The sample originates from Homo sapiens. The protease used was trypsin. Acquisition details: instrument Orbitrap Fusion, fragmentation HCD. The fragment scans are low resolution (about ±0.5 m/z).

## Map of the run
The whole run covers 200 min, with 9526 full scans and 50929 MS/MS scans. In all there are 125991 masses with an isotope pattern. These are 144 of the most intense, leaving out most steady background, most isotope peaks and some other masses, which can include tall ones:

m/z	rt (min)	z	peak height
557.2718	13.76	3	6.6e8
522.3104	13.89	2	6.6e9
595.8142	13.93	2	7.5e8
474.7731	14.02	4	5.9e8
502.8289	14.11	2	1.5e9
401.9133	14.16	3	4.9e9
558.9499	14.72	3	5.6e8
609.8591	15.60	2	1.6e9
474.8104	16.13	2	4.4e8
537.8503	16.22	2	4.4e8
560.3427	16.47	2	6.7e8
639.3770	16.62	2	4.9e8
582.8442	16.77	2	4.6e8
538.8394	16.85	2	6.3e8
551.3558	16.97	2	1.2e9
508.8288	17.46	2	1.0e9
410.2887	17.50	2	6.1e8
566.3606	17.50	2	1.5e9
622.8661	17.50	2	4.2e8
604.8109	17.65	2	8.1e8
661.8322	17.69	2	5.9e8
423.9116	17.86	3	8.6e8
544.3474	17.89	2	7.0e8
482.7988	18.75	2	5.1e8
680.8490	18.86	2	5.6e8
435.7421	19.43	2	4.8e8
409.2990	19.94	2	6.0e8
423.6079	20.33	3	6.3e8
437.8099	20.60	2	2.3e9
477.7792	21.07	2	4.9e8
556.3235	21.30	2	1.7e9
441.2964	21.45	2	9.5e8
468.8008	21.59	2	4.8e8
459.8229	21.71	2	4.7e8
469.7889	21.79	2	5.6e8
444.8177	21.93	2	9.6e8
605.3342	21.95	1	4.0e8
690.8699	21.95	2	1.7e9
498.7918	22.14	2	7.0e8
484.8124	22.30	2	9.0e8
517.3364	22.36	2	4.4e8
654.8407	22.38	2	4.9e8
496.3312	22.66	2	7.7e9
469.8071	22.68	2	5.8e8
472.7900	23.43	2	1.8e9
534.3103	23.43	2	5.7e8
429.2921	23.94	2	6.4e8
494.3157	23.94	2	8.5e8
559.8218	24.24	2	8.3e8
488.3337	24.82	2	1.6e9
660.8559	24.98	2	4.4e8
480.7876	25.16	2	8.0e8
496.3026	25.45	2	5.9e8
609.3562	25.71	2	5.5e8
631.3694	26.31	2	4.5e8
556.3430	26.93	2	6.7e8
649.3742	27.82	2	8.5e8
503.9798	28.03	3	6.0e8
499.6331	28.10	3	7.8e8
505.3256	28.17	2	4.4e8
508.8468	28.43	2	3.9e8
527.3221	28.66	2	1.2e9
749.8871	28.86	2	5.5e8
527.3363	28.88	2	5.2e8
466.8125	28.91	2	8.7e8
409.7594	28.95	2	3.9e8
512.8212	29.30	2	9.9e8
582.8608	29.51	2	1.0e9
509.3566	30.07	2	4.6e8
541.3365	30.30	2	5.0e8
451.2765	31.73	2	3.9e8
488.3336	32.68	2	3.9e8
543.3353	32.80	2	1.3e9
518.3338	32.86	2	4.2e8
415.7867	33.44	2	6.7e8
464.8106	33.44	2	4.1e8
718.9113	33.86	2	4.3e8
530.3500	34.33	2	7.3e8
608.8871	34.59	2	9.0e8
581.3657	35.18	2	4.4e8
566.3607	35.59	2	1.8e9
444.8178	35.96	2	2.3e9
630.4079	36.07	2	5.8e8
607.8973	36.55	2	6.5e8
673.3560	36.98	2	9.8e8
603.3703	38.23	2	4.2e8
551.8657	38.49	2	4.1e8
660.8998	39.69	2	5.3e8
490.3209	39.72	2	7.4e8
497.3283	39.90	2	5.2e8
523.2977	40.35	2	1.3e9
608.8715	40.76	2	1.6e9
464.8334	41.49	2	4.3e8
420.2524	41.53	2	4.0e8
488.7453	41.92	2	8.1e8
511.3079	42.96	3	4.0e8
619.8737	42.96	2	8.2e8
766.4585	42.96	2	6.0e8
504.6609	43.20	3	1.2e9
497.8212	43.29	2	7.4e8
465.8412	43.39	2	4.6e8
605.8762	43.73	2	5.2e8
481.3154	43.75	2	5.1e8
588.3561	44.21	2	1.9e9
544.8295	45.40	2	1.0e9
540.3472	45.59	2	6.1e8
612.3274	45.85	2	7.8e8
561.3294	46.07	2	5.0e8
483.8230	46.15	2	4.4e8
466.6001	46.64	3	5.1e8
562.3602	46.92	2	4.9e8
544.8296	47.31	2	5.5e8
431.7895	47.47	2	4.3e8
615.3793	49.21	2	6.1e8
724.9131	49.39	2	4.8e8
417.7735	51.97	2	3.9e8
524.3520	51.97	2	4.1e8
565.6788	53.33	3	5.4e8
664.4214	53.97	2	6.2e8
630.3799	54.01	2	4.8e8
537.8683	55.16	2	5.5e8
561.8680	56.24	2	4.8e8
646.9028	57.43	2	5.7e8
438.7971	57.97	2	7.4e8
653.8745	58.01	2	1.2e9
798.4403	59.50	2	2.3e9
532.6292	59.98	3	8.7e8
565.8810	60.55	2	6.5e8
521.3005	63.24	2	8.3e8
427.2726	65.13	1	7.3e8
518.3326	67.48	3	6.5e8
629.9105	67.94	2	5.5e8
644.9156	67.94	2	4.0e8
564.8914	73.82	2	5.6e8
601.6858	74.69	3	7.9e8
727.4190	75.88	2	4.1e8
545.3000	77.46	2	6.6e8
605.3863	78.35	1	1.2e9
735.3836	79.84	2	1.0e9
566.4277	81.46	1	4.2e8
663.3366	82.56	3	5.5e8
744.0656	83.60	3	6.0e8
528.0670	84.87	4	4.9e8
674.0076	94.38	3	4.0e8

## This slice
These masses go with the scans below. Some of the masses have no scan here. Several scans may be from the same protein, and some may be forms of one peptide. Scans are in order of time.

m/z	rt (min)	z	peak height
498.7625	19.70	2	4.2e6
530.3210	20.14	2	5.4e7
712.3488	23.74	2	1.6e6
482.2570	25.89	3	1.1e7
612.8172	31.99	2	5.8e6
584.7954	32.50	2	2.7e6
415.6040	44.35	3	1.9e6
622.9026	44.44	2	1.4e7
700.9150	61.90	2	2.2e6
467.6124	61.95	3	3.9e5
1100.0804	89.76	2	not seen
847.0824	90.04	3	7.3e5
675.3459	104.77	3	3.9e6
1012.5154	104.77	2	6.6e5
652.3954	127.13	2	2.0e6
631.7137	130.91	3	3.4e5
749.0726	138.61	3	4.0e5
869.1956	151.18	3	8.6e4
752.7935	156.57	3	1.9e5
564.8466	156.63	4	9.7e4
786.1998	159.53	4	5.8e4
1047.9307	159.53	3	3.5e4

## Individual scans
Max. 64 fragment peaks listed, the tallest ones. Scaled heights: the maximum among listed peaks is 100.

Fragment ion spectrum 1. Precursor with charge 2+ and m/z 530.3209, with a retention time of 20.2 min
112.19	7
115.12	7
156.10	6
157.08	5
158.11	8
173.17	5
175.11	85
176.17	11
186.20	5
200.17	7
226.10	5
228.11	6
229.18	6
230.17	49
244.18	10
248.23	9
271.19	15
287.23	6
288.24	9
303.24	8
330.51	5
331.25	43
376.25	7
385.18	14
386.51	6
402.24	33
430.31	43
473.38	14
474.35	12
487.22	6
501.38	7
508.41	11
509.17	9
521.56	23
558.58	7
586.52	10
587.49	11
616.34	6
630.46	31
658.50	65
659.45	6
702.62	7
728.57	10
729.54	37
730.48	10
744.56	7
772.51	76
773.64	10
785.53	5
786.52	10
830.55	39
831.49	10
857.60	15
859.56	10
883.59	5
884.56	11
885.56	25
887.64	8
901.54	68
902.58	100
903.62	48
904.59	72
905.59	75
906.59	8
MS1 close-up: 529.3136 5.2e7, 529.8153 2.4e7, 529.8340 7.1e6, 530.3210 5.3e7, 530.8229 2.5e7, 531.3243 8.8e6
Candidates:
1) (tmt)-TVVENIR | likely
Labelled peaks:
* 175.11 = y1
* 288.24 = y2
* 402.24 = y3
* 630.46 = y5
* 729.54 = y6
* 331.25 = b1
* 430.31 = b2
* 658.50 = b4
* 772.51 = b5
* 885.56 = b6
* 158.11 = y1-NH3
* 271.19 = y2-NH3
* 385.18 = y3-NH3
* 303.24 = a1
* 501.38 = a3
* 744.56 = a5
* 857.60 = a6
* 521.56 = prec-H2O 2+
* 659.45 = b4 isotope
* 730.48 = y6 isotope
* 773.64 = b5 isotope

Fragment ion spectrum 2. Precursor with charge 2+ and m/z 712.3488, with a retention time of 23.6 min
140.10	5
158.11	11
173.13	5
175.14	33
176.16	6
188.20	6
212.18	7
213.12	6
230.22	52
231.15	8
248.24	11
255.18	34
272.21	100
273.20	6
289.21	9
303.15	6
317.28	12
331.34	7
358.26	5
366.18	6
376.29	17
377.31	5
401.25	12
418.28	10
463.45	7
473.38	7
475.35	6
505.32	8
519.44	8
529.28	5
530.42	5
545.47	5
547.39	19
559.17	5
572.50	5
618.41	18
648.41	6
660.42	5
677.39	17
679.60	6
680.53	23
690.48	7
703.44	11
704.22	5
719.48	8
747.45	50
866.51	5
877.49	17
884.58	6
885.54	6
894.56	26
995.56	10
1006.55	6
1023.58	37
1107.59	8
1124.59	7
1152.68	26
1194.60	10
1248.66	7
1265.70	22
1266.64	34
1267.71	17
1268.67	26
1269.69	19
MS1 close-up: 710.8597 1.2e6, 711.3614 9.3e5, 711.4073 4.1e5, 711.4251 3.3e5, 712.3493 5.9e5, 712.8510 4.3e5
Candidates:
1) (tmt)-STEAEFEEPR | confident
Labelled peaks:
* 175.14 = y1
* 272.21 = y2
* 401.25 = y3
* 530.42 = y4
* 677.39 = y5
* 877.49 = y7
* 1006.55 = y8
* 1107.59 = y9
* 317.28 = b1
* 418.28 = b2
* 547.39 = b3
* 618.41 = b4
* 747.45 = b5
* 894.56 = b6
* 1023.58 = b7
* 1152.68 = b8
* 158.11 = y1-NH3
* 255.18 = y2-NH3
* 660.42 = y5-NH3
* 529.28 = b3-H2O
* 289.21 = a1
* 519.44 = a3
* 719.48 = a5
* 866.51 = a6
* 995.56 = a7
* 1124.59 = a8
* 703.44 = prec-H2O 2+

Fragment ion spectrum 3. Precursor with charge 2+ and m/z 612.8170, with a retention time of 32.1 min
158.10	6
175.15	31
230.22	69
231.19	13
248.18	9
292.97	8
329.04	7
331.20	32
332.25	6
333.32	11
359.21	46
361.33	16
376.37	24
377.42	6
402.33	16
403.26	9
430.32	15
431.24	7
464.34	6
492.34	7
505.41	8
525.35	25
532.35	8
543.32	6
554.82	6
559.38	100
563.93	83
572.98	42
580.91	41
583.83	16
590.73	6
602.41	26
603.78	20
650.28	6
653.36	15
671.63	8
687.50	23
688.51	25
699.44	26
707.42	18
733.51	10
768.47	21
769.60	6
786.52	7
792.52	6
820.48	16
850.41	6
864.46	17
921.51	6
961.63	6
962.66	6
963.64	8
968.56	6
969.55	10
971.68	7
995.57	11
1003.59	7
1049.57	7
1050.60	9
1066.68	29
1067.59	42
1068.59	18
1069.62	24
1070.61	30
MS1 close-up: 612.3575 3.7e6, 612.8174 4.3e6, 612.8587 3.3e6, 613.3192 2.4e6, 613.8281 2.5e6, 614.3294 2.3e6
Candidates:
1) (tmt)-MMASGLTER | probable
Labelled peaks:
* 175.15 = y1
* 733.51 = y7
* 864.46 = y8
* 361.33 = b1
* 492.34 = b2
* 650.28 = b4
* 707.42 = b5
* 820.48 = b6
* 921.51 = b7
* 1050.60 = b8
* 158.10 = y1-NH3
* 333.32 = a1
* 464.34 = a2
* 792.52 = a6
* 603.78 = prec-H2O 2+

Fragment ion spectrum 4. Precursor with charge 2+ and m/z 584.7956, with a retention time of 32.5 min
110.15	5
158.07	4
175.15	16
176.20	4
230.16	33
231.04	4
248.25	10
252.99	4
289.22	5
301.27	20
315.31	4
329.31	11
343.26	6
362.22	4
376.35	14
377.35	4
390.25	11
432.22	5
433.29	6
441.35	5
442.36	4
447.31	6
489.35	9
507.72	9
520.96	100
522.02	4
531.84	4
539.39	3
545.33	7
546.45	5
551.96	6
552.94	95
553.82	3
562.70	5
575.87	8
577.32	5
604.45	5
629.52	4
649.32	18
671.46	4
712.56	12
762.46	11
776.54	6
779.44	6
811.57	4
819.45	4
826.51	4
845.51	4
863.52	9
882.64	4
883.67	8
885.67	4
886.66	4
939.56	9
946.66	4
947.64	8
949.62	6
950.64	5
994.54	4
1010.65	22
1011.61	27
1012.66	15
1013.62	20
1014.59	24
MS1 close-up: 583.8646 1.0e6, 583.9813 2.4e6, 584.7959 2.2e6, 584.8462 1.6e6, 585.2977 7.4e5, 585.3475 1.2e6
Candidates:
1) (tmt)-C(cam)VC(cam)ITMR | likely
Labelled peaks:
* 175.15 = y1
* 779.44 = y6
* 390.25 = b1
* 489.35 = b2
* 649.32 = b3
* 762.46 = b4
* 863.52 = b5
* 994.54 = b6
* 158.07 = y1-NH3
* 289.22 = y2-NH3
* 845.51 = b5-H2O
* 362.22 = a1
* 575.87 = prec-H2O 2+

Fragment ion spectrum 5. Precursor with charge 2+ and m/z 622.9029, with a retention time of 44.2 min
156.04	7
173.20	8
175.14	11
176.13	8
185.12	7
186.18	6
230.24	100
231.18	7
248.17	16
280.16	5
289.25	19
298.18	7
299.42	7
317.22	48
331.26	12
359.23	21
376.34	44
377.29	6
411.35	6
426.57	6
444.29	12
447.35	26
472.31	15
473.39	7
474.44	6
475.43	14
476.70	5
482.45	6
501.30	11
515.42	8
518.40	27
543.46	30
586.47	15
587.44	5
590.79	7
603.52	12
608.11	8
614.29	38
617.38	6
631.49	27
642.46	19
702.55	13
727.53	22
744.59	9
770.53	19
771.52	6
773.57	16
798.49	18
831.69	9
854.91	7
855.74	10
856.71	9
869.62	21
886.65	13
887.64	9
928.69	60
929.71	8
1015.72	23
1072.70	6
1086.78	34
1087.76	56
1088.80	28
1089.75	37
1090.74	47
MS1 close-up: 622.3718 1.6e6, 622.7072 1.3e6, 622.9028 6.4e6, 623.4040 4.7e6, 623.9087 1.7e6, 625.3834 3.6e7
Candidates:
1) (tmt)-SPSILAAK(tmt) | confident
Labelled peaks:
* 376.34 = y1
* 447.35 = y2
* 518.40 = y3
* 631.49 = y4
* 744.59 = y5
* 831.69 = y6
* 928.69 = y7
* 317.22 = b1
* 501.30 = b3
* 727.53 = b5
* 798.49 = b6
* 869.62 = b7
* 359.23 = y1-NH3
* 289.25 = a1
* 586.47 = a4
* 770.53 = a6
* 614.29 = prec-H2O 2+
* 377.29 = y1 isotope
* 929.71 = y7 isotope

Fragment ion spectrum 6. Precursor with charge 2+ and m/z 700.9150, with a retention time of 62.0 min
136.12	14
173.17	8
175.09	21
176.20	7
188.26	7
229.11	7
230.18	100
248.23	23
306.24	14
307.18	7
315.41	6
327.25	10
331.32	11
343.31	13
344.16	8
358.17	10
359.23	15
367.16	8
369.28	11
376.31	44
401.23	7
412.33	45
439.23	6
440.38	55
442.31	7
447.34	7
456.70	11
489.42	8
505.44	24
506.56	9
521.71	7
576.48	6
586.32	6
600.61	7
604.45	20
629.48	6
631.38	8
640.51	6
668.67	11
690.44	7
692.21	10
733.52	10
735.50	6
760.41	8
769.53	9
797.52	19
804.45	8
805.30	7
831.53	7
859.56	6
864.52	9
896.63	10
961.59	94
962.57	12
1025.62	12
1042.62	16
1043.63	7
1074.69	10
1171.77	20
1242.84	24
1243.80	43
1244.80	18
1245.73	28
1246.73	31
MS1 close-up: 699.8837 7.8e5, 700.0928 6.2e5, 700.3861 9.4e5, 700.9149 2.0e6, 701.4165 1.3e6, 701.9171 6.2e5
Candidates:
1) (tmt)-PLPMEVEK(tmt) | confident
Labelled peaks:
* 376.31 = y1
* 505.44 = y2
* 604.45 = y3
* 733.52 = y4
* 864.52 = y5
* 961.59 = y6
* 1074.69 = y7
* 327.25 = b1
* 440.38 = b2
* 797.52 = b5
* 896.63 = b6
* 1025.62 = b7
* 412.33 = a2
* 640.51 = a4
* 769.53 = a5
* 692.21 = prec-H2O 2+
* 506.56 = y2 isotope
* 962.57 = y6 isotope

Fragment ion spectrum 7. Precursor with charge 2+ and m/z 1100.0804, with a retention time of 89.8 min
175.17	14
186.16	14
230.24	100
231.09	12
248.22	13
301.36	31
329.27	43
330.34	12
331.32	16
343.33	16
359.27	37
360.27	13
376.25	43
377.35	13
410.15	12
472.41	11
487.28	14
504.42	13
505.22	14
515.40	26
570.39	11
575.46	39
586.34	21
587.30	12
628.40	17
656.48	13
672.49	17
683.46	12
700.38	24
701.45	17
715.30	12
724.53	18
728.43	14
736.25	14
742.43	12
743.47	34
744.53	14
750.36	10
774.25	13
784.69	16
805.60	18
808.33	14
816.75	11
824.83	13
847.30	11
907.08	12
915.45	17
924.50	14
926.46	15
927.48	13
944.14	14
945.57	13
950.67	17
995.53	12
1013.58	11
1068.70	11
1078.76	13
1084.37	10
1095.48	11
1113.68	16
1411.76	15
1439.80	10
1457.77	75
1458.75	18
Candidates:
1) (tmt)-EINNPESVYYWAQK(tmt) | confident
Labelled peaks:
* 376.25 = y1
* 504.42 = y2
* 575.46 = y3
* 924.50 = y5
* 750.36 = y10 2+
* 359.27 = b1
* 472.41 = b2
* 586.34 = b3
* 700.38 = b4
* 926.46 = b6
* 1013.58 = b7
* 487.28 = y2-NH3
* 743.47 = y4-H2O
* 995.53 = b7-H2O
* 1095.48 = b8-NH3
* 331.32 = a1
* 360.27 = b1 isotope
* 377.35 = y1 isotope
* 744.53 = y4-H2O isotope

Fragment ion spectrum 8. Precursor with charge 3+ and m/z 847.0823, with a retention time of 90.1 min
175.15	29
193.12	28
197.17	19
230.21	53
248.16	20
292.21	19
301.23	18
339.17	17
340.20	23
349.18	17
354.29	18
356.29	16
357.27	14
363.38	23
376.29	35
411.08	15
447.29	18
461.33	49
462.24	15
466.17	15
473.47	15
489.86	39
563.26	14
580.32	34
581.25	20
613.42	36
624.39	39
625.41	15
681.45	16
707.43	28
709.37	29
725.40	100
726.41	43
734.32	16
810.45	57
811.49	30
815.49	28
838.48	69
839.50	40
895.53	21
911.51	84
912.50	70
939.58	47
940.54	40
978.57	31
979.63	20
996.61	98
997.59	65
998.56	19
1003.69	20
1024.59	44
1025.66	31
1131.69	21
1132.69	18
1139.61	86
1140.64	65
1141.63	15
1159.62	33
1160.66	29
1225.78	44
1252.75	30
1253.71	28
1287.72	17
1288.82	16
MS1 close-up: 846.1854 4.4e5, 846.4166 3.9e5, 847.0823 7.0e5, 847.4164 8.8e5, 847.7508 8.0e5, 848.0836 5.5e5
Candidates:
1) (tmt)-AC(cam)YTLTGYQIDITTENQYR | confident
Labelled peaks:
* 175.15 = y1
* 466.17 = y3
* 580.32 = y4
* 709.37 = y5
* 810.45 = y6
* 911.51 = y7
* 1024.59 = y8
* 1139.61 = y9
* 1252.75 = y10
* 301.23 = b1
* 461.33 = b2
* 624.39 = b3
* 725.40 = b4
* 363.38 = b4 2+
* 838.48 = b5
* 939.58 = b6
* 996.61 = b7
* 1159.62 = b8
* 1287.72 = b9
* 563.26 = y4-NH3
* 707.43 = b4-H2O
* 978.57 = b7-H2O
* 1131.69 = a8
* 462.24 = b2 isotope
* 625.41 = b3 isotope
* 726.41 = b4 isotope
* 811.49 = y6 isotope
* 839.50 = b5 isotope
* 979.63 = b7-H2O isotope
* 997.59 = b7 isotope
* 1025.66 = y8 isotope
* 1140.64 = y9 isotope
* 1160.66 = b8 isotope
* 1253.71 = y10 isotope
* 1288.82 = b9 isotope

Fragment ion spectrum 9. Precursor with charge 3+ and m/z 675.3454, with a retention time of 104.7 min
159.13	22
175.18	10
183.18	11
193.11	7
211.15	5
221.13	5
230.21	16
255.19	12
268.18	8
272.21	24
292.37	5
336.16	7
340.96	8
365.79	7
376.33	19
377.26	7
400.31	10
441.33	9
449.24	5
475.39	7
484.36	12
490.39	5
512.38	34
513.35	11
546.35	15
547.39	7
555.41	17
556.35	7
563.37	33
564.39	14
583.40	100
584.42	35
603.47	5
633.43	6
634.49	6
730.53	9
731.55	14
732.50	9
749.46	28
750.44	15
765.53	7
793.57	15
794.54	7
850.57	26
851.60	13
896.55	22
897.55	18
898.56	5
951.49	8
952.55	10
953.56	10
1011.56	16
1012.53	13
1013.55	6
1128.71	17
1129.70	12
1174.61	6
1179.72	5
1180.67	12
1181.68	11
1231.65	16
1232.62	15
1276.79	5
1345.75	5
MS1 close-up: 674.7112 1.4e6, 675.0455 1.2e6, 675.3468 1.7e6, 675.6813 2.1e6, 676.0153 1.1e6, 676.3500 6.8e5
Candidates:
1) (tmt)-PGGAAPLGYDFWYQPR | confident
Labelled peaks:
* 175.18 = y1
* 272.21 = y2
* 400.31 = y3
* 563.37 = y4
* 749.46 = y5
* 896.55 = y6
* 1011.56 = y7
* 1174.61 = y8
* 1231.65 = y9
* 441.33 = b3
* 512.38 = b4
* 583.40 = b5
* 340.96 = b6 2+
* 793.57 = b7
* 850.57 = b8
* 1128.71 = b10
* 731.55 = b12 2+
* 255.19 = y2-NH3
* 546.35 = y4-NH3
* 484.36 = a4
* 555.41 = a5
* 765.53 = a7
* 159.13 = imm(W)
* 513.35 = b4 isotope
* 547.39 = y4-NH3 isotope
* 564.39 = y4 isotope
* 584.42 = b5 isotope
* 750.44 = y5 isotope
* 794.54 = b7 isotope
* 851.60 = b8 isotope
* 1129.70 = b10 isotope
* 1232.62 = y9 isotope

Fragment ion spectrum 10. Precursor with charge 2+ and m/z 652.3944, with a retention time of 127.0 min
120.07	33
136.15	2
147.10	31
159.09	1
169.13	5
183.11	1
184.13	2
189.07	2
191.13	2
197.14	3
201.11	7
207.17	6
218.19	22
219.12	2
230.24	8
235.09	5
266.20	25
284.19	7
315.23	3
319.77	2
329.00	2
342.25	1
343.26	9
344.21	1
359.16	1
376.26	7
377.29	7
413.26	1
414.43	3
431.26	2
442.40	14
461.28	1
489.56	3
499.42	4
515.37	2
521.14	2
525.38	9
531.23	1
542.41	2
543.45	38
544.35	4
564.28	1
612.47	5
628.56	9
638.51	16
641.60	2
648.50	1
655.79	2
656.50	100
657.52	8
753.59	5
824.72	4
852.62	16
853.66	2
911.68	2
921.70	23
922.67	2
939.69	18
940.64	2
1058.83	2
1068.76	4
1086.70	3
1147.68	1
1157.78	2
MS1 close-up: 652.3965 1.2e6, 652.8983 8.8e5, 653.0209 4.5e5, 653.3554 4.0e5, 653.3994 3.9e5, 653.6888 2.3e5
Candidates:
1) (tmt)-LVTLPVSFAQ | confident
Labelled peaks:
* 147.10 = y1
* 218.19 = y2
* 343.26 = b1
* 442.40 = b2
* 543.45 = b3
* 656.50 = b4
* 753.59 = b5
* 852.62 = b6
* 939.69 = b7
* 1086.70 = b8
* 1157.78 = b9
* 201.11 = y2-NH3
* 525.38 = b3-H2O
* 638.51 = b4-H2O
* 921.70 = b7-H2O
* 1068.76 = b8-H2O
* 315.23 = a1
* 414.43 = a2
* 628.56 = a4
* 824.72 = a6
* 911.68 = a7
* 1058.83 = a8
* 120.07 = imm(F)
* 544.35 = b3 isotope
* 657.52 = b4 isotope
* 853.66 = b6 isotope
* 940.64 = b7 isotope

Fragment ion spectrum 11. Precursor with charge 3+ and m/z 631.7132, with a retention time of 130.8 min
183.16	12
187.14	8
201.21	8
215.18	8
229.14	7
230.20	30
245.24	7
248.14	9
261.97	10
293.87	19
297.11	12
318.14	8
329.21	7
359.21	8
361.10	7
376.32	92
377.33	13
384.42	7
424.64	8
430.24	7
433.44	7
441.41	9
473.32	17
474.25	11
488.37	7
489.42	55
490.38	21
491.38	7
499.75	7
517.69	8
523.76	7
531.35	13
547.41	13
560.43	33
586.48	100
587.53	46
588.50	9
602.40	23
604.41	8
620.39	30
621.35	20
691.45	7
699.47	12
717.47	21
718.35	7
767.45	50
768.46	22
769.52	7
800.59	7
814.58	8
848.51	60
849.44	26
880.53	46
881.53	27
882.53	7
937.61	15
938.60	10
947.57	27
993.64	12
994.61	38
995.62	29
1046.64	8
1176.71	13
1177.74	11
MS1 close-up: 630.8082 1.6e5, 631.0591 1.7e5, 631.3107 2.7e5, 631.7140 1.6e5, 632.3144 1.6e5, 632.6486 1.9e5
Candidates:
1) (tmt)-ENFFLGGVTLPLK(tmt) | confident
Labelled peaks:
* 376.32 = y1
* 489.42 = y2
* 245.24 = y2 2+
* 586.48 = y3
* 293.87 = y3 2+
* 699.47 = y4
* 800.59 = y5
* 359.21 = b1
* 473.32 = b2
* 620.39 = b3
* 767.45 = b4
* 880.53 = b5
* 937.61 = b6
* 994.61 = b7
* 547.41 = b8 2+
* 602.40 = b3-H2O
* 1176.71 = b9-H2O
* 377.33 = y1 isotope
* 490.38 = y2 isotope
* 587.53 = y3 isotope
* 768.46 = b4 isotope
* 881.53 = b5 isotope
* 938.60 = b6 isotope
* 995.62 = b7 isotope
* 1177.74 = b9-H2O isotope

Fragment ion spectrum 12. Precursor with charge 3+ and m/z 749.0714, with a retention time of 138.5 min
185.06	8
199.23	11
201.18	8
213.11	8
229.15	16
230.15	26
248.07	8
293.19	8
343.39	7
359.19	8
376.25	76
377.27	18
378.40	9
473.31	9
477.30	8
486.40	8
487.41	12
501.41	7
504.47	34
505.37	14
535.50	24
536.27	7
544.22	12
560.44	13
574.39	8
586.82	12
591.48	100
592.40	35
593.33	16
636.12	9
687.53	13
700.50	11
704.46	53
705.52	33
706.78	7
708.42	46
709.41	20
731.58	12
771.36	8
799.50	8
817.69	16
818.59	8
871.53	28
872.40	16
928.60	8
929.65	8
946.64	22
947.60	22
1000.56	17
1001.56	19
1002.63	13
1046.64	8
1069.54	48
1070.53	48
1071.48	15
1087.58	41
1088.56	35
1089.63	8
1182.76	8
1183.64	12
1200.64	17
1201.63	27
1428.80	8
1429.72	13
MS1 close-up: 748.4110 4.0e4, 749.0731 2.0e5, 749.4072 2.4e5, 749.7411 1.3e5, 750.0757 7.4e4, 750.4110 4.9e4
Candidates:
1) (tmt)-EYADYESLVEIISQK(tmt) | confident
Labelled peaks:
* 376.25 = y1
* 504.47 = y2
* 591.48 = y3
* 704.46 = y4
* 817.69 = y5
* 946.64 = y6
* 359.19 = b1
* 708.42 = b4
* 871.53 = b5
* 1000.56 = b6
* 1087.58 = b7
* 544.22 = b7 2+
* 1200.64 = b8
* 1428.80 = b10
* 771.36 = b11 2+
* 486.40 = y2-H2O
* 487.41 = y2-NH3
* 574.39 = y3-NH3
* 687.53 = y4-NH3
* 799.50 = y5-H2O
* 928.60 = y6-H2O
* 929.65 = y6-NH3
* 1069.54 = b7-H2O
* 535.50 = b7-H2O 2+
* 377.27 = y1 isotope
* 505.37 = y2 isotope
* 592.40 = y3 isotope
* 709.41 = b4 isotope
* 818.59 = y5 isotope
* 872.40 = b5 isotope
* 1088.56 = b7 isotope

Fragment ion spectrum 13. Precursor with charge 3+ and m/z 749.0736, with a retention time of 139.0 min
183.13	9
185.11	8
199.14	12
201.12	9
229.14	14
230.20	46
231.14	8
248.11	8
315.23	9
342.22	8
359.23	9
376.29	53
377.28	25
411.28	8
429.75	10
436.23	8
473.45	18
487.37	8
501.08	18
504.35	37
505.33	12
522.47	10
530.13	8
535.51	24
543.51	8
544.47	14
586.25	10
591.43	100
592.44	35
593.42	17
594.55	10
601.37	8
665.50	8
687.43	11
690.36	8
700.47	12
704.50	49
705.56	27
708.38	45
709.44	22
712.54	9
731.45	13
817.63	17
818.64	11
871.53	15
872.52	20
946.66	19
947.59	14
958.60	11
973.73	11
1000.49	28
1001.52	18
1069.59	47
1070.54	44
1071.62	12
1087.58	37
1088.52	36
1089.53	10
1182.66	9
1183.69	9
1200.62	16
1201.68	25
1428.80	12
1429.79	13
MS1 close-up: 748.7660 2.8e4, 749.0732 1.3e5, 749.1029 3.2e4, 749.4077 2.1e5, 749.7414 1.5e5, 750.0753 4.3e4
Same precursor as scan 12. The peaks in common include that scan's b8, b10, y1, y2, y3, y4, y5 and y6.
Candidates:
1) (tmt)-EYADYESLVEIISQK(tmt) | confident
Labelled peaks:
* 376.29 = y1
* 504.35 = y2
* 591.43 = y3
* 704.50 = y4
* 817.63 = y5
* 946.66 = y6
* 359.23 = b1
* 522.47 = b2
* 708.38 = b4
* 1000.49 = b6
* 1087.58 = b7
* 544.47 = b7 2+
* 1200.62 = b8
* 1428.80 = b10
* 487.37 = y2-NH3
* 687.43 = y4-NH3
* 690.36 = b4-H2O
* 535.51 = b7-H2O 2+
* 871.53 = b5 or b13 2+
* 505.33 = y2 isotope
* 592.44 = y3 isotope
* 705.56 = y4 isotope
* 709.44 = b4 isotope
* 818.64 = y5 isotope
* 947.59 = y6 isotope
* 1001.52 = b6 isotope
* 1429.79 = b10 isotope

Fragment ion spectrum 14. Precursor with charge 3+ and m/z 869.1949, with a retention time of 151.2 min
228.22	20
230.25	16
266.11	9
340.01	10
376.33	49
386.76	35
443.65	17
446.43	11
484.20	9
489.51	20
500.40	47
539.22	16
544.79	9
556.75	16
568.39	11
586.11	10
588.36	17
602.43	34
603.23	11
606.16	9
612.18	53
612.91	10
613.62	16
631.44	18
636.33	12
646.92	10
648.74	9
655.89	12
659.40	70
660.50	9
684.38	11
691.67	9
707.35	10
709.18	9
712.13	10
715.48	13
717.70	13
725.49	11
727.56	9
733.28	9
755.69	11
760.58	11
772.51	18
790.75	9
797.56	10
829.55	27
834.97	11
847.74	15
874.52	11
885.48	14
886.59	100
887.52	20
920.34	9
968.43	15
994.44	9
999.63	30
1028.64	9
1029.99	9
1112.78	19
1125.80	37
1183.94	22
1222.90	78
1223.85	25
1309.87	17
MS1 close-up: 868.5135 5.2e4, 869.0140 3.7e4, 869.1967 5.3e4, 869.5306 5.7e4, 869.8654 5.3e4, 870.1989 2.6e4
Candidates:
1) (tmt)-TDAAALNILALSPPAQNLLLK(tmt) | confident
Labelled peaks:
* 376.33 = y1
* 489.51 = y2
* 602.43 = y3
* 715.48 = y4
* 829.55 = y5
* 1028.64 = y7
* 1125.80 = y8
* 1222.90 = y9
* 612.18 = y9 2+
* 1309.87 = y10
* 712.13 = y11 2+
* 446.43 = b2
* 588.36 = b4
* 659.40 = b5
* 772.51 = b6
* 386.76 = b6 2+
* 886.59 = b7
* 999.63 = b8
* 500.40 = b8 2+
* 1112.78 = b9
* 631.44 = a5
* 603.23 = y3 isotope
* 660.50 = b5 isotope
* 887.52 = b7 isotope
* 1223.85 = y9 isotope

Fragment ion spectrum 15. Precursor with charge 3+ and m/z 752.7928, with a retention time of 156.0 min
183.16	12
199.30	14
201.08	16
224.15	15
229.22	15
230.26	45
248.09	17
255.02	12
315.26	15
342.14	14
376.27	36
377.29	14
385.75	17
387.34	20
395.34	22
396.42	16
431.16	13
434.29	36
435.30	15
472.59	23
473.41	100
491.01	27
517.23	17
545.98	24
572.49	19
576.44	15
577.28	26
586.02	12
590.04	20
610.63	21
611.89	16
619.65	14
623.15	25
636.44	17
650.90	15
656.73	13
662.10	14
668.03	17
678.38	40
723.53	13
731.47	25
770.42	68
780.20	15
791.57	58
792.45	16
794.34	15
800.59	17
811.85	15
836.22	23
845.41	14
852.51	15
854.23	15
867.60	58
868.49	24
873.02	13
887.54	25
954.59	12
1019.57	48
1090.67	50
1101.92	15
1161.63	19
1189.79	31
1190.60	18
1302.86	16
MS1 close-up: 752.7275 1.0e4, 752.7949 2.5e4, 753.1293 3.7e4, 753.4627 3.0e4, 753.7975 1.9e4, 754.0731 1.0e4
Candidates:
1) (tmt)-ISFTILDAVISPPTVPK(tmt) | confident
Labelled peaks:
* 376.27 = y1
* 473.41 = y2
* 572.49 = y3
* 770.42 = y5
* 385.75 = y5 2+
* 867.60 = y6
* 434.29 = y6 2+
* 954.59 = y7
* 619.65 = y10 2+
* 577.28 = b3
* 678.38 = b4
* 791.57 = b5
* 1019.57 = b7
* 1090.67 = b8
* 545.98 = b8 2+
* 1189.79 = b9
* 1302.86 = b10
* 315.26 = a1
* 868.49 = y6 isotope
* 1190.60 = b9 isotope

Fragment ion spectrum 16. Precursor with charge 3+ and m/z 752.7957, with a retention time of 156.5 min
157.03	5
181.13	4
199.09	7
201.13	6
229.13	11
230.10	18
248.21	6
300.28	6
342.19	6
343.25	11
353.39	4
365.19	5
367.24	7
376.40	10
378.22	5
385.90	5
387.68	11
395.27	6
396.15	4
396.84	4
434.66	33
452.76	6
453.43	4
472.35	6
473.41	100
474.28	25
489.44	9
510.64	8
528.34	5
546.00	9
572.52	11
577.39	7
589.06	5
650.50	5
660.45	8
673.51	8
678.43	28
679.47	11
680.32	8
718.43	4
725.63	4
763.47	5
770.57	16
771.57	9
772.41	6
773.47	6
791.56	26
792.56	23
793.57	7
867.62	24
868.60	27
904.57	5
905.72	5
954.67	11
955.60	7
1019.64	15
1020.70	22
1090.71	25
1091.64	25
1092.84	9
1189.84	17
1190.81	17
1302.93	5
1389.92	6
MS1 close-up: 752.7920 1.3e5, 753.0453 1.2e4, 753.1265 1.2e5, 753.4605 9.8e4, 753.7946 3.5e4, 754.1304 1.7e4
The same precursor as scan 15. The peaks in common include that scan's y1, y2, y3, y5, y5 2+, y6, y6 2+ and y7.
Candidates:
1) (tmt)-ISFTILDAVISPPTVPK(tmt) | confident
Labelled peaks:
* 376.40 = y1
* 473.41 = y2
* 572.52 = y3
* 673.51 = y4
* 770.57 = y5
* 385.90 = y5 2+
* 867.62 = y6
* 434.66 = y6 2+
* 954.67 = y7
* 343.25 = b1
* 577.39 = b3
* 678.43 = b4
* 791.56 = b5
* 904.57 = b6
* 1019.64 = b7
* 1090.71 = b8
* 546.00 = b8 2+
* 1189.84 = b9
* 1302.93 = b10
* 1389.92 = b11
* 660.45 = b4-H2O
* 650.50 = a4
* 474.28 = y2 isotope
* 679.47 = b4 isotope
* 771.57 = y5 isotope
* 955.60 = y7 isotope

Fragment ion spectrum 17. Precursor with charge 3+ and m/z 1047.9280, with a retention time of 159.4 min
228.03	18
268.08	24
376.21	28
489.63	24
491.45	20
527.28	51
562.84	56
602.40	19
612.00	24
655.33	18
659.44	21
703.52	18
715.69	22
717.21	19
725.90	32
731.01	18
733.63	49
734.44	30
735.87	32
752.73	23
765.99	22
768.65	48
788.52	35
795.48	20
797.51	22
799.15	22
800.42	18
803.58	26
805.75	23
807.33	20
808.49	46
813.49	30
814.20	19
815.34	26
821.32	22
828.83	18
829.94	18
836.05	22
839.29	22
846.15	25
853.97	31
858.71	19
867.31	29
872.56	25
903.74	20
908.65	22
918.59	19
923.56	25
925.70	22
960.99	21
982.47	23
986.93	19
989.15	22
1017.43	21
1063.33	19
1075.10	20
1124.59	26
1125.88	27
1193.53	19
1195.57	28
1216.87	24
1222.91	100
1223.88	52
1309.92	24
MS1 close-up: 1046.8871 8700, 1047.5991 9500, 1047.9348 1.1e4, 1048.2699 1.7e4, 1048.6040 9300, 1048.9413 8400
Against scan 14, the neutral mass is about 536.20 Da heavier. The peaks in common include scan 14's y1, y2, y3, y4, y8, y9, y9 2+ and y10. Moved by the same mass, divided by the ion's charge: that scan's b2 to 982.47 (b8 here), b4 to 1124.59 (b10 here), b5 to 1195.57 (b11 here), b8 2+ to 768.65 (b14 2+ here).
Candidates:
1) (tmt)-GFGGAM(ox)TDAAALNILALSPPAQNLLLK(tmt) | confident
Labelled peaks:
* 376.21 = y1
* 489.63 = y2
* 602.40 = y3
* 715.69 = y4
* 1125.88 = y8
* 1222.91 = y9
* 612.00 = y9 2+
* 1309.92 = y10
* 491.45 = b3
* 867.31 = b7
* 982.47 = b8
* 527.28 = b9 2+
* 1124.59 = b10
* 562.84 = b10 2+
* 1195.57 = b11
* 768.65 = b14 2+
* 960.99 = b18 2+
* 1223.88 = y9 isotope

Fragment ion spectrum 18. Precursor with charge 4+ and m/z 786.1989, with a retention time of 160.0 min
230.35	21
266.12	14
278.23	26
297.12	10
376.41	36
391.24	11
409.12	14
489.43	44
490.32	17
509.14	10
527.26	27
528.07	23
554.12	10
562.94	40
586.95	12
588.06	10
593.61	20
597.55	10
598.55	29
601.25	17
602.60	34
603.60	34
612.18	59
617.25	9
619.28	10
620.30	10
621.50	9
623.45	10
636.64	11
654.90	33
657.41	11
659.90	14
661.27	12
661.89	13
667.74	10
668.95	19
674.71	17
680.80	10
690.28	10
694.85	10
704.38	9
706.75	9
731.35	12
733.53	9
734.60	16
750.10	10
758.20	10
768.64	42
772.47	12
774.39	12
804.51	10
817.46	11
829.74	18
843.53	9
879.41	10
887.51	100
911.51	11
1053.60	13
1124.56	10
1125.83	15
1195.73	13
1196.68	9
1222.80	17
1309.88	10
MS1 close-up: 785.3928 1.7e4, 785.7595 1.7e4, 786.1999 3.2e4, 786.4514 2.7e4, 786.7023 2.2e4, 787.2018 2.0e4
The same neutral mass as scan 17, in a different charge state. Shared peaks include scan 17's b14 2+, y1, y2, y3, y8, y9, y9 2+ and y10.
Candidates:
1) (tmt)-GFGGAM(ox)TDAAALNILALSPPAQNLLLK(tmt) | probable
Labelled peaks:
* 376.41 = y1
* 489.43 = y2
* 602.60 = y3
* 829.74 = y5
* 1125.83 = y8
* 1222.80 = y9
* 612.18 = y9 2+
* 1309.88 = y10
* 1053.60 = b9
* 1124.56 = b10
* 562.94 = b10 2+
* 1195.73 = b11
* 654.90 = b12 2+
* 768.64 = b14 2+
* 490.32 = y2 isotope
* 1196.68 = b11 isotope

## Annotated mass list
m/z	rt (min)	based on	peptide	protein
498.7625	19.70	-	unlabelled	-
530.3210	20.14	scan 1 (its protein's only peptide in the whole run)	(tmt)-TVVENIR (uncertain)	NUP107, if the peptide is right (rests on one peptide)
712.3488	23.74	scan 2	(tmt)-STEAEFEEPR	LRPAP1
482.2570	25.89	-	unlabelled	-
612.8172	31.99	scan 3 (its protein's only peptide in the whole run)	(tmt)-MMASGLTER	ABCF2 (rests on one peptide)
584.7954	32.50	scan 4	(tmt)-C(cam)VC(cam)ITMR (uncertain)	POLR1B, if the peptide is right
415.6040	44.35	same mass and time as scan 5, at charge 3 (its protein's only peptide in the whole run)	(tmt)-SPSILAAK(tmt)	ZNF385B (rests on one peptide)
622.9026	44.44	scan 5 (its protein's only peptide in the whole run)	(tmt)-SPSILAAK(tmt)	ZNF385B (rests on one peptide)
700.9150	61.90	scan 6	(tmt)-PLPMEVEK(tmt)	HDGF
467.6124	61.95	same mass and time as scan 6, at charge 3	(tmt)-PLPMEVEK(tmt)	HDGF
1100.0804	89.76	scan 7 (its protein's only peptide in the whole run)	(tmt)-EINNPESVYYWAQK(tmt)	DHPS (rests on one peptide)
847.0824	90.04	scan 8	(tmt)-AC(cam)YTLTGYQIDITTENQYR	MAD1L1
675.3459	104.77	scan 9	(tmt)-PGGAAPLGYDFWYQPR	SELENBP1
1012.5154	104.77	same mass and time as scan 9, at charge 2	(tmt)-PGGAAPLGYDFWYQPR	SELENBP1
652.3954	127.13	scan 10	(tmt)-LVTLPVSFAQ	LRRC59
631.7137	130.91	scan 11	(tmt)-ENFFLGGVTLPLK(tmt)	PIK3C2A
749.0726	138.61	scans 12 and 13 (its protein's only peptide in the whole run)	(tmt)-EYADYESLVEIISQK(tmt)	MTRF1L (rests on one peptide)
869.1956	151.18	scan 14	(tmt)-TDAAALNILALSPPAQNLLLK(tmt)	GBA1
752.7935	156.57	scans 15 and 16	(tmt)-ISFTILDAVISPPTVPK(tmt)	POLR1B
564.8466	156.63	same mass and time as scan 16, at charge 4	(tmt)-ISFTILDAVISPPTVPK(tmt)	POLR1B
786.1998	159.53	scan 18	(tmt)-GFGGAM(ox)TDAAALNILALSPPAQNLLLK(tmt)	GBA1
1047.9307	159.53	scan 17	(tmt)-GFGGAM(ox)TDAAALNILALSPPAQNLLLK(tmt)	GBA1

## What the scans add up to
- Scans 14, 17 and 18: 2 peptides of Lysosomal acid glucosylceramidase (GBA1, P04062). These scans cover residues 119-145 of its 536 residues.